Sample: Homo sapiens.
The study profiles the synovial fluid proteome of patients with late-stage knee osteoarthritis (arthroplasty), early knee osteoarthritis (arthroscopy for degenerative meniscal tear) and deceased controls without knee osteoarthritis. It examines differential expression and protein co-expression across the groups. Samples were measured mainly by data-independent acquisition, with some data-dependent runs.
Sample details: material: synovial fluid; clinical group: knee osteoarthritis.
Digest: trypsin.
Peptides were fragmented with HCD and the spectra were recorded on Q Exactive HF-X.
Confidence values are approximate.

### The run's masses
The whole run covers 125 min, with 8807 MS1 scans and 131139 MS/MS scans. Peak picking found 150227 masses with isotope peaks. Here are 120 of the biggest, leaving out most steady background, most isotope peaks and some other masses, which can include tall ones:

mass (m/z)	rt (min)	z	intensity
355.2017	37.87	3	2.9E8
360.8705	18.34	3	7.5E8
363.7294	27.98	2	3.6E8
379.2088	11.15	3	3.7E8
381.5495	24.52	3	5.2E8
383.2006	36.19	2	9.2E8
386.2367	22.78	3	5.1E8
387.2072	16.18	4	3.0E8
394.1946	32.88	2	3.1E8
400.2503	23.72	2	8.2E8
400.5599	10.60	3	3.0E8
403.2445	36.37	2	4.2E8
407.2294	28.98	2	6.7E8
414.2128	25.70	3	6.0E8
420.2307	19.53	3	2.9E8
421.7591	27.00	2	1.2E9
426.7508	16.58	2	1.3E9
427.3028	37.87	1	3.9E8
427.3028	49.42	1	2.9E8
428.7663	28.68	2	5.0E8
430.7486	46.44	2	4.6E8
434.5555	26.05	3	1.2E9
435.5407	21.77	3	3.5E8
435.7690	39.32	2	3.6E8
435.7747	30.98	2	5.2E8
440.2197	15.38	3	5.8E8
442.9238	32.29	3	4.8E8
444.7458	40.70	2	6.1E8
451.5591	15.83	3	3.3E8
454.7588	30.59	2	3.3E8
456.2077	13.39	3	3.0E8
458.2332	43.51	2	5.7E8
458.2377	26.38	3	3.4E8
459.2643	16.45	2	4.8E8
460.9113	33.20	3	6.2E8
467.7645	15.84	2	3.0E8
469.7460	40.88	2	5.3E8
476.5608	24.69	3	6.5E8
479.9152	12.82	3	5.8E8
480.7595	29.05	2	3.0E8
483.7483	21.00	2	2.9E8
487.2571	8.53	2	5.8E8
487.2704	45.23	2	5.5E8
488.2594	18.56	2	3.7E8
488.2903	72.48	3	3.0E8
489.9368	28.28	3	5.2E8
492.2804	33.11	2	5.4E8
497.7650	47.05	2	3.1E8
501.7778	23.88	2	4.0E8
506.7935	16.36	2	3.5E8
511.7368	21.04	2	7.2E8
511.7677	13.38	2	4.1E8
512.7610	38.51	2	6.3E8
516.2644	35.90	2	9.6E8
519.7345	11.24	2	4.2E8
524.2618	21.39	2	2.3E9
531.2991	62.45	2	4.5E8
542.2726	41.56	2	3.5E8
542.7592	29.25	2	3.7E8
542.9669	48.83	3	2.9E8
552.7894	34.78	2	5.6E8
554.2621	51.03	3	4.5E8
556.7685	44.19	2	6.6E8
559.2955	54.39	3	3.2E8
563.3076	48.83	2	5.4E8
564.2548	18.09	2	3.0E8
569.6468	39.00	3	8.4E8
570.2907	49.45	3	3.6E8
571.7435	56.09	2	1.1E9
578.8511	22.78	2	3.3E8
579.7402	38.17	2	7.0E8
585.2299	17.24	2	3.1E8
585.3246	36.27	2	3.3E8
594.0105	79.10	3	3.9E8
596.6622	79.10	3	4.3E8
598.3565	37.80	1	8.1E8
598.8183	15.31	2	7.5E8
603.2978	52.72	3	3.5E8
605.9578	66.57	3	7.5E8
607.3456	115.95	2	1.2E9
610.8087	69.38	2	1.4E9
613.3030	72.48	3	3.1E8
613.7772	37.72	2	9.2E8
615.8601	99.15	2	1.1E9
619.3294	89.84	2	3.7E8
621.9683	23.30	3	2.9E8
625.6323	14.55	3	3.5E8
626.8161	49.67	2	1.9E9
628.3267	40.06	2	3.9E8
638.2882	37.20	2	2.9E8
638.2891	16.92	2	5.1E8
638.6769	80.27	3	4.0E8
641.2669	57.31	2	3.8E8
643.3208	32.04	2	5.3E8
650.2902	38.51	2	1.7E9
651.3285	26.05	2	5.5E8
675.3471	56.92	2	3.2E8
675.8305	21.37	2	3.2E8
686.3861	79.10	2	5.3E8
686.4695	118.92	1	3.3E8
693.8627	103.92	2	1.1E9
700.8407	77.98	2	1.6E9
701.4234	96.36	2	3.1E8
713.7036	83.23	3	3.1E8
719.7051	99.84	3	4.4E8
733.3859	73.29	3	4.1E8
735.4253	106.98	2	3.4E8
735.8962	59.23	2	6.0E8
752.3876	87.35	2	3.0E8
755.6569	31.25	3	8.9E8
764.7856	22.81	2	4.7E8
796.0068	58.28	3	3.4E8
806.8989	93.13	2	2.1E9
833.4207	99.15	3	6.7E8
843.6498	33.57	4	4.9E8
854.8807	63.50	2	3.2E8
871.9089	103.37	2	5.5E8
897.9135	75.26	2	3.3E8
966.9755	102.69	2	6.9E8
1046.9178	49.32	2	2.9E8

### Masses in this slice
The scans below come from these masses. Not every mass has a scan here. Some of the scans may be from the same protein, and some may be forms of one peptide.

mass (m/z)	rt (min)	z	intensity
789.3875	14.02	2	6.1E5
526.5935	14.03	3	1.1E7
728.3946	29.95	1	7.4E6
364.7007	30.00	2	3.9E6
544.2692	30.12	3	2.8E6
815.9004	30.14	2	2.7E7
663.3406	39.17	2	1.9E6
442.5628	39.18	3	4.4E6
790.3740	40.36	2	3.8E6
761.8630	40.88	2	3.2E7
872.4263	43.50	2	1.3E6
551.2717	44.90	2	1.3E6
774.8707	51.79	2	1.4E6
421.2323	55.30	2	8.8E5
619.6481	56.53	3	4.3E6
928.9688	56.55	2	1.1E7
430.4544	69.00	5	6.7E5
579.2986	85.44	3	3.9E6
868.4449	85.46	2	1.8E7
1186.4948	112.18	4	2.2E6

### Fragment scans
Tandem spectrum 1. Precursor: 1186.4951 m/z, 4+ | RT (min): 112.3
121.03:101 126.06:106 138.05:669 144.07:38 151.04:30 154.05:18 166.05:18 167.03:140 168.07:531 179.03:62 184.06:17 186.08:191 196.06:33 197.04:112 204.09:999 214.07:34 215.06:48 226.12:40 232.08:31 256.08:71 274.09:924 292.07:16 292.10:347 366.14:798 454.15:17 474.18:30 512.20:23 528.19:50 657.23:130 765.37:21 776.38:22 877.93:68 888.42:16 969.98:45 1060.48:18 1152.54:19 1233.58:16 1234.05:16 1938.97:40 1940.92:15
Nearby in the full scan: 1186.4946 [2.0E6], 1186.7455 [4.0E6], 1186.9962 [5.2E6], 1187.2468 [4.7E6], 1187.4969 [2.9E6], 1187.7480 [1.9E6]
Labelled peaks: 474.18 is y4 | 888.42 is y8 | 776.38 is y14²⁺ | 138.05 is ox HexNAc fragment | 144.07 is ox HexNAc fragment | 168.07 is ox HexNAc-2H2O | 186.08 is ox HexNAc-H2O | 204.09 is ox HexNAc | 274.09 is ox NeuAc-H2O | 292.10 is ox NeuAc | 366.14 is ox HexHexNAc | 512.20 is ox HexHexNAcFuc | 528.19 is ox Hex2HexNAc | 657.23 is ox HexHexNAcNeuAc | 969.98 is Y1²⁺ | 1152.54 is Y3²⁺ | 1233.58 is Y4²⁺ | 1938.97 is Y1 | 226.12 is internal-PQ
Potential peptides: {"ALPQPQN[Glycan:HexNAc5Hex6Fuc1NeuAc3]VTSLLGC[Carbamidomethyl]TH": "high"}
Protein: Hemopexin (HPX, P02790)

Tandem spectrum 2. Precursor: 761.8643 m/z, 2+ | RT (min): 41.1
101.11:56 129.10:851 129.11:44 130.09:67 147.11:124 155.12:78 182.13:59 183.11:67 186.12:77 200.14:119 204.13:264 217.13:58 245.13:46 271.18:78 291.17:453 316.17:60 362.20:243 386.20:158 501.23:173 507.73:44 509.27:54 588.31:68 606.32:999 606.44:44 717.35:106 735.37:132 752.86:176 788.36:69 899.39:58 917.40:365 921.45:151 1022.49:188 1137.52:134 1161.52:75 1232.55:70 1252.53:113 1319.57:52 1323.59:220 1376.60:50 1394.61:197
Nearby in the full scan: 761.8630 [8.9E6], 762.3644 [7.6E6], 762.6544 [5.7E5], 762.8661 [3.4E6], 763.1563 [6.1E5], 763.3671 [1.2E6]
Labelled peaks: 147.11 is y1 | 204.13 is y2 | 291.17 is y3 | 362.20 is y4 | 509.27 is y5 | 606.32 is y6 | 735.37 is y7 | 921.45 is y8 | 1022.49 is y9 | 1137.52 is y10 | 1323.59 is y12 | 1394.61 is y13 | 200.14 is b2 | 271.18 is b3 | 386.20 is b4 | 501.23 is b5 | 788.36 is b7 | 917.40 is b8 | 507.73 is b9²⁺ | 1161.52 is b10 | 1232.55 is b11 | 1376.60 is b13 | 129.10 is y1-H2O | 130.09 is y1-NH3 | 186.12 is y2-H2O | 588.31 is y6-H2O | 717.35 is y7-H2O | 182.13 is b2-H2O | 183.11 is b2-NH3 | 899.39 is b8-H2O | 101.11 is a1 | 752.86 is precursor-H2O²⁺ | 217.13 is internal-PF-CO | 245.13 is internal-PF | 316.17 is internal-PFA
Potential peptides: {"KAADDTWEPFASGK": "very high"}
Protein: Transthyretin (TTR, P02766)

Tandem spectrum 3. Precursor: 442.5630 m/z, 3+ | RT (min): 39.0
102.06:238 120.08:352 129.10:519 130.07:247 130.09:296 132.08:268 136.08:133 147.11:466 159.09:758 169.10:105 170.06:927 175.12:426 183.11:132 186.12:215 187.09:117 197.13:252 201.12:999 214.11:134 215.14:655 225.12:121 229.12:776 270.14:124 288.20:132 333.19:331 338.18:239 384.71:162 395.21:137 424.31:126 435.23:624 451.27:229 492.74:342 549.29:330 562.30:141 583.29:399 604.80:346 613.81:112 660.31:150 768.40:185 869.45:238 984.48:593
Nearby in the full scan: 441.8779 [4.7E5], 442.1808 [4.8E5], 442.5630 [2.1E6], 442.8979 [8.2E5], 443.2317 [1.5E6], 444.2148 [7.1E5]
Labelled peaks: 147.11 is y1 | 333.19 is y2 | 583.29 is y4 | 768.40 is y5 | 384.71 is y5²⁺ | 869.45 is y6 | 435.23 is y6²⁺ | 984.48 is y7 | 492.74 is y7²⁺ | 549.29 is y8²⁺ | 613.81 is y9²⁺ | 229.12 is b2 | 129.10 is y1-H2O | 130.09 is y1-NH3 | 604.80 is y9-H2O²⁺ | 201.12 is a2 | 102.06 is imm. E | 136.08 is imm. Y | 159.09 is imm. W
Potential peptides: {"VEIDTK[Carbamidomethyl]SYWK": "high"}
Protein: Transthyretin (TTR, P02766)

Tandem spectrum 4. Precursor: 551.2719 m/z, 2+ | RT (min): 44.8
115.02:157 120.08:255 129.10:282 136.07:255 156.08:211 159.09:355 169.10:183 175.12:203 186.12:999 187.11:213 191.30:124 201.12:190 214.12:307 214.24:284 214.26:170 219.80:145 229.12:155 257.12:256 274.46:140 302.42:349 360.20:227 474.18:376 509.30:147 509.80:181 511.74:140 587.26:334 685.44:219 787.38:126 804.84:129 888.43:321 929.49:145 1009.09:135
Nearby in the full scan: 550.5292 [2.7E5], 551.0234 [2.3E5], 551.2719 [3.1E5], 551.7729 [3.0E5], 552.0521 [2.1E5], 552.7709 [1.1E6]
Labelled peaks: 156.08 is y1 | 257.12 is y2 | 474.18 is y4 | 587.26 is y5 | 787.38 is y7 | 888.43 is y8 | 214.12 is b2 | 186.12 is a2
Potential peptides: {"NVTSLLGC[Carbamidomethyl]TH": "very high"}
Protein: Hemopexin (HPX, P02790)

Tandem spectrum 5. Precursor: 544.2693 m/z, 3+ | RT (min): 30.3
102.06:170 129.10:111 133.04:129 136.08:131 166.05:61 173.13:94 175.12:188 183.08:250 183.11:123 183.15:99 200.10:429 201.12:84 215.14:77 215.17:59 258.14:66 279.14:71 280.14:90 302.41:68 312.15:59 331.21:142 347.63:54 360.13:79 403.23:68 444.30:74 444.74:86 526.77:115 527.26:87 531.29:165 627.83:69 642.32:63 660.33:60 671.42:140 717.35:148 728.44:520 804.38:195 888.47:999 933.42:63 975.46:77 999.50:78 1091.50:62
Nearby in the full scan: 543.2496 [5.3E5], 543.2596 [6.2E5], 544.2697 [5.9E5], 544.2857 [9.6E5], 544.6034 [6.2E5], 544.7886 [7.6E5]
Labelled peaks: 175.12 is y1 | 403.23 is y3 | 531.29 is y4 | 660.33 is y5 | 717.35 is y6 | 804.38 is y7 | 933.42 is y8 | 1091.50 is y10 | 201.12 is b2 | 642.32 is y5-H2O | 183.11 is b2-H2O | 312.15 is b3-H2O | 173.13 is a2 | 102.06 is imm. E
Potential peptides: {"VTEPISAESGEQVER": "very high"}
Protein: Apolipoprotein L1 (APOL1, O14791)
Probably mixed in: AQC[Carbamidomethyl]GGGLLGVR/2 at m/z 544.29, with 200.10 is b2 | 331.21 is y3 | 360.13 is b3 | 444.30 is y4 | 671.42 is y7 | 728.44 is y8 | 888.47 is y9

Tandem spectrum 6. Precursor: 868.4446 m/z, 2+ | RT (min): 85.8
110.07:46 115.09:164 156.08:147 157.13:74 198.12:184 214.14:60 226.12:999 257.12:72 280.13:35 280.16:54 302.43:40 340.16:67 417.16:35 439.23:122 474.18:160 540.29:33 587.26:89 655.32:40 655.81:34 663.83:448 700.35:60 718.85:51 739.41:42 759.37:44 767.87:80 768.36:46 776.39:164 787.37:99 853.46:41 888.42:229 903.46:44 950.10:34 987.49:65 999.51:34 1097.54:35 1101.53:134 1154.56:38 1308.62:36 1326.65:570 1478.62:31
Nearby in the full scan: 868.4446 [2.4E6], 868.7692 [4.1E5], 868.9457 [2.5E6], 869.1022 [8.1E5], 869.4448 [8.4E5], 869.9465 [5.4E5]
Relative to scan 4, the neutral mass is about 634.35 Da heavier. The peaks in common include that scan's y1, y2, y4, y5, y7 and y8.
Labelled peaks: 156.08 is y1 | 257.12 is y2 | 417.16 is y3 | 474.18 is y4 | 587.26 is y5 | 700.35 is y6 | 787.37 is y7 | 888.42 is y8 | 987.49 is y9 | 1101.53 is y10 | 1326.65 is y12 | 663.83 is y12²⁺ | 776.39 is y14²⁺ | 655.32 is y12-NH3²⁺ | 718.85 is y13-H2O²⁺ | 767.87 is y14-NH3²⁺ | 157.13 is a2 | 198.12 is internal-PQ-CO | 226.12 is internal-PQ | 340.16 is internal-PQN | 439.23 is internal-PQNV | 110.07 is imm. H
Potential peptides: {"ALPQPQNVTSLLGC[Carbamidomethyl]TH": "very high"}
Protein: Hemopexin (HPX, P02790)

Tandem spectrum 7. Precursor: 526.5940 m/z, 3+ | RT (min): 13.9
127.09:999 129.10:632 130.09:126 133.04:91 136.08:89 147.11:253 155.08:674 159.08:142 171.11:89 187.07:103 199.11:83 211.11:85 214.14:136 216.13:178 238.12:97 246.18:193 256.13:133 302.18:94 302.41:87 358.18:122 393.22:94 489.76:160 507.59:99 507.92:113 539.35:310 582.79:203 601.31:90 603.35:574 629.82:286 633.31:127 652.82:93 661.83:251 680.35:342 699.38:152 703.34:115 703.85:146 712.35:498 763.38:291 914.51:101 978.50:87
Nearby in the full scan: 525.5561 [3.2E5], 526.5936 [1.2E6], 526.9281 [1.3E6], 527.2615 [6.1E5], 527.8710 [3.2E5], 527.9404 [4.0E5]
Labelled peaks: 147.11 is y1 | 246.18 is y2 | 393.22 is y3 | 603.35 is y5 | 302.18 is y5²⁺ | 763.38 is y6 | 978.50 is y8 | 489.76 is y8²⁺ | 582.79 is y10²⁺ | 633.31 is y11²⁺ | 661.83 is y12²⁺ | 712.35 is y13²⁺ | 507.59 is y14³⁺ | 155.08 is b2 | 256.13 is b3 | 129.10 is y1-H2O | 130.09 is y1-NH3 | 539.35 is y5-CH4SO | 699.38 is y6-CH4SO | 914.51 is y8-CH4SO | 601.31 is y11-CH4SO²⁺ | 629.82 is y12-CH4SO²⁺ | 652.82 is y12-H2O²⁺ | 680.35 is y13-CH4SO²⁺ | 703.34 is y13-H2O²⁺ | 238.12 is b3-H2O | 127.09 is a2 | 159.08 is internal-TG | 171.11 is internal-PT-CO | 187.07 is internal-GE | 199.11 is internal-PT | 216.13 is internal-SK | 358.18 is internal-PLM[Oxidation] | 133.04 is imm. C(cam) | 507.92 is y14³⁺ 13C | 703.85 is y13-H2O²⁺ 13C
Potential peptides: {"GPTGTGESKC[Carbamidomethyl]PLM[Oxidation]VK": "very high"}
Protein: Transthyretin (TTR, P02766)

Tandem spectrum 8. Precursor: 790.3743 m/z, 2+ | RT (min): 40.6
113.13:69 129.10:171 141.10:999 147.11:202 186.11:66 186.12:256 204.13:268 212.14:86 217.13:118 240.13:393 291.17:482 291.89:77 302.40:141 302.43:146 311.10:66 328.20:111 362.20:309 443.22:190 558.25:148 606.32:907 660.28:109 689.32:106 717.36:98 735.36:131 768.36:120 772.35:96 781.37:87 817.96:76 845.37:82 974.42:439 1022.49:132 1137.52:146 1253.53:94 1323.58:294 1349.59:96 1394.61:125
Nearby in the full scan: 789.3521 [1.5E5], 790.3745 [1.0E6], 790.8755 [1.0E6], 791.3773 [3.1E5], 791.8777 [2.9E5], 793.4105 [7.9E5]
Compared with scan 2, the neutral mass is about 57.02 Da heavier. Shared peaks include scan 2's y3, y4, y6, y7, y9, y10, y12 and y13. Shifted by that mass: that scan's b3 to 328.20, b4 to 443.22, b5 to 558.25, b8 to 974.42.
Labelled peaks: 147.11 is y1 | 204.13 is y2 | 291.17 is y3 | 362.20 is y4 | 606.32 is y6 | 735.36 is y7 | 1022.49 is y9 | 1137.52 is y10 | 1323.58 is y12 | 1394.61 is y13 | 186.12 is b1 | 328.20 is b3 | 443.22 is b4 | 558.25 is b5 | 974.42 is b8 | 129.10 is y1-H2O | 717.36 is y7-H2O | 240.13 is b2-NH3 | 781.37 is precursor-H2O²⁺
Potential peptides: {"[Carbamidomethyl]-KAADDTWEPFASGK": "low", "K[Carbamidomethyl]AADDTWEPFASGK": "low"}
Protein: Transthyretin (TTR, P02766)

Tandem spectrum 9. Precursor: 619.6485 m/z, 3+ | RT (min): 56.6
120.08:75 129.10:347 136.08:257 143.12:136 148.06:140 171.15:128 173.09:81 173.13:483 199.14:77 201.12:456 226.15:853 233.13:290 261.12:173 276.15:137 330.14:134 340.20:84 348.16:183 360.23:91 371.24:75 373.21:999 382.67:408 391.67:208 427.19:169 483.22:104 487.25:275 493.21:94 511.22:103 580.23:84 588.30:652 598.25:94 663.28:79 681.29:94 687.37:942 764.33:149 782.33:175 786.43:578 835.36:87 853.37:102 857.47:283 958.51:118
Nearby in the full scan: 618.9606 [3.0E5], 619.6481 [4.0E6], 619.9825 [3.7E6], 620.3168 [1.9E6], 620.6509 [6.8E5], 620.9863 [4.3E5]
Labelled peaks: 148.06 is y1 | 276.15 is y2 | 373.21 is y3 | 487.25 is y4 | 588.30 is y5 | 687.37 is y6 | 786.43 is y7 | 857.47 is y8 | 958.51 is y9 | 201.12 is b2 | 173.13 is a2 | 171.15 is internal-VV-CO | 173.09 is internal-TA | 199.14 is internal-VV | 226.15 is internal-PK | 233.13 is internal-PY-CO | 261.12 is internal-PY | 330.14 is internal-SPY-H2O | 340.20 is internal-NPK | 348.16 is internal-SPY | 511.22 is internal-PYSY | 598.25 is internal-PYSYS | 136.08 is imm. Y
Potential peptides: {"LSPYSYSTTAVVTNPKE": "very high"}
Protein: Transthyretin (TTR, P02766)

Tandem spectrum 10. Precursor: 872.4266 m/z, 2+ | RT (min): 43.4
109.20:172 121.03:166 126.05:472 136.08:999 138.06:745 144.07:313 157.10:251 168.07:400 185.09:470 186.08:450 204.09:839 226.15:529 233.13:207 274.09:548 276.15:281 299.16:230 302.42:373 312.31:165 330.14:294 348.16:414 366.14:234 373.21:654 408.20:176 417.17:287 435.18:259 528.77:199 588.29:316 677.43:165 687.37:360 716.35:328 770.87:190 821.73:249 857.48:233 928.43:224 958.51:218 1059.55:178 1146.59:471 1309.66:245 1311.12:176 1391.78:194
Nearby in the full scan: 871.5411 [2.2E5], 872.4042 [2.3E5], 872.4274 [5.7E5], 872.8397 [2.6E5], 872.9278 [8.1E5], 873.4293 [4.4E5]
Compared with scan 9, this peptide measures about 113.09 Da lighter. Recurring here: scan 9's y2, y3, y5, y6, y8 and y9.
Labelled peaks: 276.15 is y2 | 373.21 is y3 | 588.29 is y5 | 687.37 is y6 | 857.48 is y8 | 958.51 is y9 | 1059.55 is y10 | 1146.59 is y11 | 1309.66 is y12 | 185.09 is b2 | 348.16 is b3 | 435.18 is b4 | 330.14 is b3-H2O | 417.17 is b4-H2O | 157.10 is a2 | 226.15 is internal-PK | 136.08 is imm. Y
Potential peptides: {"SPYSYSTTAVVTNPKE": "very high"}
Protein: Transthyretin (TTR, P02766)

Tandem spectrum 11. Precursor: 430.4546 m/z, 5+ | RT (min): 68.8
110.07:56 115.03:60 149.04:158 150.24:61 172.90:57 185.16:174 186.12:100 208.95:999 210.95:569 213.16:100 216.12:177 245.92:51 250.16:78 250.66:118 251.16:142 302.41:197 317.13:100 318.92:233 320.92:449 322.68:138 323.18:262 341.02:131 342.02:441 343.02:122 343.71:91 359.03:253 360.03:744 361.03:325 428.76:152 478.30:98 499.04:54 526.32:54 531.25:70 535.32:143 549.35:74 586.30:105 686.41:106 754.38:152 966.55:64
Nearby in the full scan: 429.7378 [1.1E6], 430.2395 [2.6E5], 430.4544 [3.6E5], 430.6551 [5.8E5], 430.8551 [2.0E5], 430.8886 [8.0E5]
Labelled peaks: 549.35 is y4 | 686.41 is y5 | 343.71 is y5²⁺ | 428.76 is y7²⁺ | 478.30 is y8²⁺ | 535.32 is y9²⁺ | 213.16 is b2 | 966.55 is b10 | 185.16 is a2 | 110.07 is imm. H
Potential peptides: {"VLDAVRGSPAINVAVHVFRK": "high"}
Protein: Transthyretin (TTR, P02766)

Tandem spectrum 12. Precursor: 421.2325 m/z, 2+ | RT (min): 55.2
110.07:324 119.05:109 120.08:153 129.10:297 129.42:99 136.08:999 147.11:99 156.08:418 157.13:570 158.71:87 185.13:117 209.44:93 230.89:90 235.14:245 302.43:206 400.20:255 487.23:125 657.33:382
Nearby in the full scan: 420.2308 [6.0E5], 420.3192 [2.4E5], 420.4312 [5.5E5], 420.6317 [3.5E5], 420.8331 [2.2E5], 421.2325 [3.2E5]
Labelled peaks: 156.08 is y1 | 400.20 is y3 | 487.23 is y4 | 657.33 is y6 | 185.13 is b2 | 157.13 is a2 | 110.07 is imm. H | 120.08 is imm. F
Potential peptides: {"ALGISPFH": "very high"}
Protein: Transthyretin (TTR, P02766)

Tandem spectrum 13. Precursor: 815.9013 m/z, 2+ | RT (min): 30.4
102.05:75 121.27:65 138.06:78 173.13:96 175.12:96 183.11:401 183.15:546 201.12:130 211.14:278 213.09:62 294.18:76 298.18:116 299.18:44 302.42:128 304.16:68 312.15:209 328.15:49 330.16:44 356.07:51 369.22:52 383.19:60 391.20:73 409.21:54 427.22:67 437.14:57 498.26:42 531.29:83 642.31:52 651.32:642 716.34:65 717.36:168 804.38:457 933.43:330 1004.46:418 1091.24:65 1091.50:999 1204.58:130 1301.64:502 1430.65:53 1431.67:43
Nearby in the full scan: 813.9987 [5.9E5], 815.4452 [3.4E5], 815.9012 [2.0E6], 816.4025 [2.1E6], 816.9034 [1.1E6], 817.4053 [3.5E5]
Same neutral mass as scan 5, in a different charge state and at about the same time. The peaks in common include that scan's b2, y1, y4, y6, y7, y8 and y10.
Labelled peaks: 175.12 is y1 | 304.16 is y2 | 531.29 is y4 | 717.36 is y6 | 804.38 is y7 | 933.43 is y8 | 1004.46 is y9 | 1091.50 is y10 | 1204.58 is y11 | 1301.64 is y12 | 651.32 is y12²⁺ | 1430.65 is y13 | 201.12 is b2 | 330.16 is b3 | 427.22 is b4 | 642.31 is y5-H2O | 183.11 is b2-H2O | 312.15 is b3-H2O | 409.21 is b4-H2O | 173.13 is a2 | 183.15 is internal-PI-CO | 211.14 is internal-PI | 298.18 is internal-PIS | 328.15 is internal-TEP | 498.26 is internal-PISAE | 102.05 is imm. E
Potential peptides: {"VTEPISAESGEQVER": "very high"}
Protein: Apolipoprotein L1 (APOL1, O14791)

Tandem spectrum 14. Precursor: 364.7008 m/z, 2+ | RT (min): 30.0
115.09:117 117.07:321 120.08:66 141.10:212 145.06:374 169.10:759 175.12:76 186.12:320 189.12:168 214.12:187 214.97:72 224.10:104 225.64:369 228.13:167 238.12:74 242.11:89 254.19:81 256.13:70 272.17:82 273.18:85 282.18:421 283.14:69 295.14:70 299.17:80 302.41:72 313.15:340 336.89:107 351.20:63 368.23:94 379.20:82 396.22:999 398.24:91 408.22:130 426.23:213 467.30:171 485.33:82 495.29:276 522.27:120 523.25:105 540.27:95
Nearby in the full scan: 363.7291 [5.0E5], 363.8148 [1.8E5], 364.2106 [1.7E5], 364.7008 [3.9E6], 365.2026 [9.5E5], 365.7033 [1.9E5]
Labelled peaks: 189.12 is y2 | 145.06 is b2 | 242.11 is b3 | 313.15 is b4 | 426.23 is b5 | 540.27 is b6 | 398.24 is y4-H2O | 224.10 is b3-H2O | 295.14 is b4-H2O | 408.22 is b5-H2O | 522.27 is b6-H2O | 523.25 is b6-NH3 | 117.07 is a2 | 214.12 is a3 | 238.12 is internal-SPA-H2O | 256.13 is internal-SPA | 282.18 is internal-PAI | 299.17 is internal-AIN | 396.22 is internal-PAIN | 495.29 is internal-PAINV
Potential peptides: {"GSPAINVA": "high"}
Protein: Transthyretin (TTR, P02766)

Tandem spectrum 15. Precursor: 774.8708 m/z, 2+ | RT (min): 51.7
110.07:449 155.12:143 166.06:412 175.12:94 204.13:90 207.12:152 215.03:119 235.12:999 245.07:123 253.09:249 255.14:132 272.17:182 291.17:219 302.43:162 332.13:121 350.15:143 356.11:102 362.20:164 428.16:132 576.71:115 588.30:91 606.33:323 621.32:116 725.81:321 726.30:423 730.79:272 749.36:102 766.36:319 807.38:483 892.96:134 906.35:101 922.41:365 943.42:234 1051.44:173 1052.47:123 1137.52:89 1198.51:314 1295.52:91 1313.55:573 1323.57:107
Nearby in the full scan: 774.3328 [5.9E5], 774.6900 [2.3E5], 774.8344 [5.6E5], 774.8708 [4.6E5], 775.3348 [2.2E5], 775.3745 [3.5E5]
Relative to scan 2, the neutral mass is about 26.01 Da heavier. The peaks in common include that scan's y2, y3, y4, y6, y10 and y12. Moved by the same mass: that scan's b8 to 943.42.
Labelled peaks: 204.13 is y2 | 291.17 is y3 | 362.20 is y4 | 606.33 is y6 | 1137.52 is y10 | 1323.57 is y12 | 155.12 is b1 | 943.42 is b8 | 766.36 is precursor-NH3²⁺
Potential peptides: {"[Delta:H(2)C(2)]-KAADDTWEPFASGK": "high"}
Protein: Transthyretin (TTR, P02766)

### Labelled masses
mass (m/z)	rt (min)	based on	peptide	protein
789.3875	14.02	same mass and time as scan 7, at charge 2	GPTGTGESKC[Carbamidomethyl]PLM[Oxidation]VK	TTR
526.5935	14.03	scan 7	GPTGTGESKC[Carbamidomethyl]PLM[Oxidation]VK	TTR
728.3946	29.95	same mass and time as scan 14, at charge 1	GSPAINVA	TTR
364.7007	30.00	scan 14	GSPAINVA	TTR
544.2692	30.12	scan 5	VTEPISAESGEQVER	APOL1
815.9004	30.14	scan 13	VTEPISAESGEQVER	APOL1
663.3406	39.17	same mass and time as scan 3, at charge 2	VEIDTK[Carbamidomethyl]SYWK	TTR
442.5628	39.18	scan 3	VEIDTK[Carbamidomethyl]SYWK	TTR
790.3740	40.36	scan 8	[Carbamidomethyl]-KAADDTWEPFASGK (site uncertain)	TTR
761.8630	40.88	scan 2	KAADDTWEPFASGK	TTR
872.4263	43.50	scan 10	SPYSYSTTAVVTNPKE	TTR
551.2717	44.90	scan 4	NVTSLLGC[Carbamidomethyl]TH	HPX
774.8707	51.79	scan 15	[Delta:H(2)C(2)]-KAADDTWEPFASGK	TTR
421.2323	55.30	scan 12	ALGISPFH	TTR
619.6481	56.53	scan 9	LSPYSYSTTAVVTNPKE	TTR
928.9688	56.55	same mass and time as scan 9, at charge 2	LSPYSYSTTAVVTNPKE	TTR
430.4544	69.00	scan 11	VLDAVRGSPAINVAVHVFRK	TTR
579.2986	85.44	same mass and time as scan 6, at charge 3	ALPQPQNVTSLLGC[Carbamidomethyl]TH	HPX
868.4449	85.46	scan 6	ALPQPQNVTSLLGC[Carbamidomethyl]TH	HPX
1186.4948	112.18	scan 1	ALPQPQN[Glycan:HexNAc5Hex6Fuc1NeuAc3]VTSLLGC[Carbamidomethyl]TH	HPX

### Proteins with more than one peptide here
- Scans 1, 4 and 6: 2 peptides of Hemopexin (HPX, P02790). These scans cover residues 447-462 of its 462 residues.
- Scans 2, 3, 7, 8, 9, 10, 11, 12, 14 and 15: 8 peptides of Transthyretin (TTR, P02766). These scans cover residues 21-68, 91-108 and 131-147 of its 147 residues.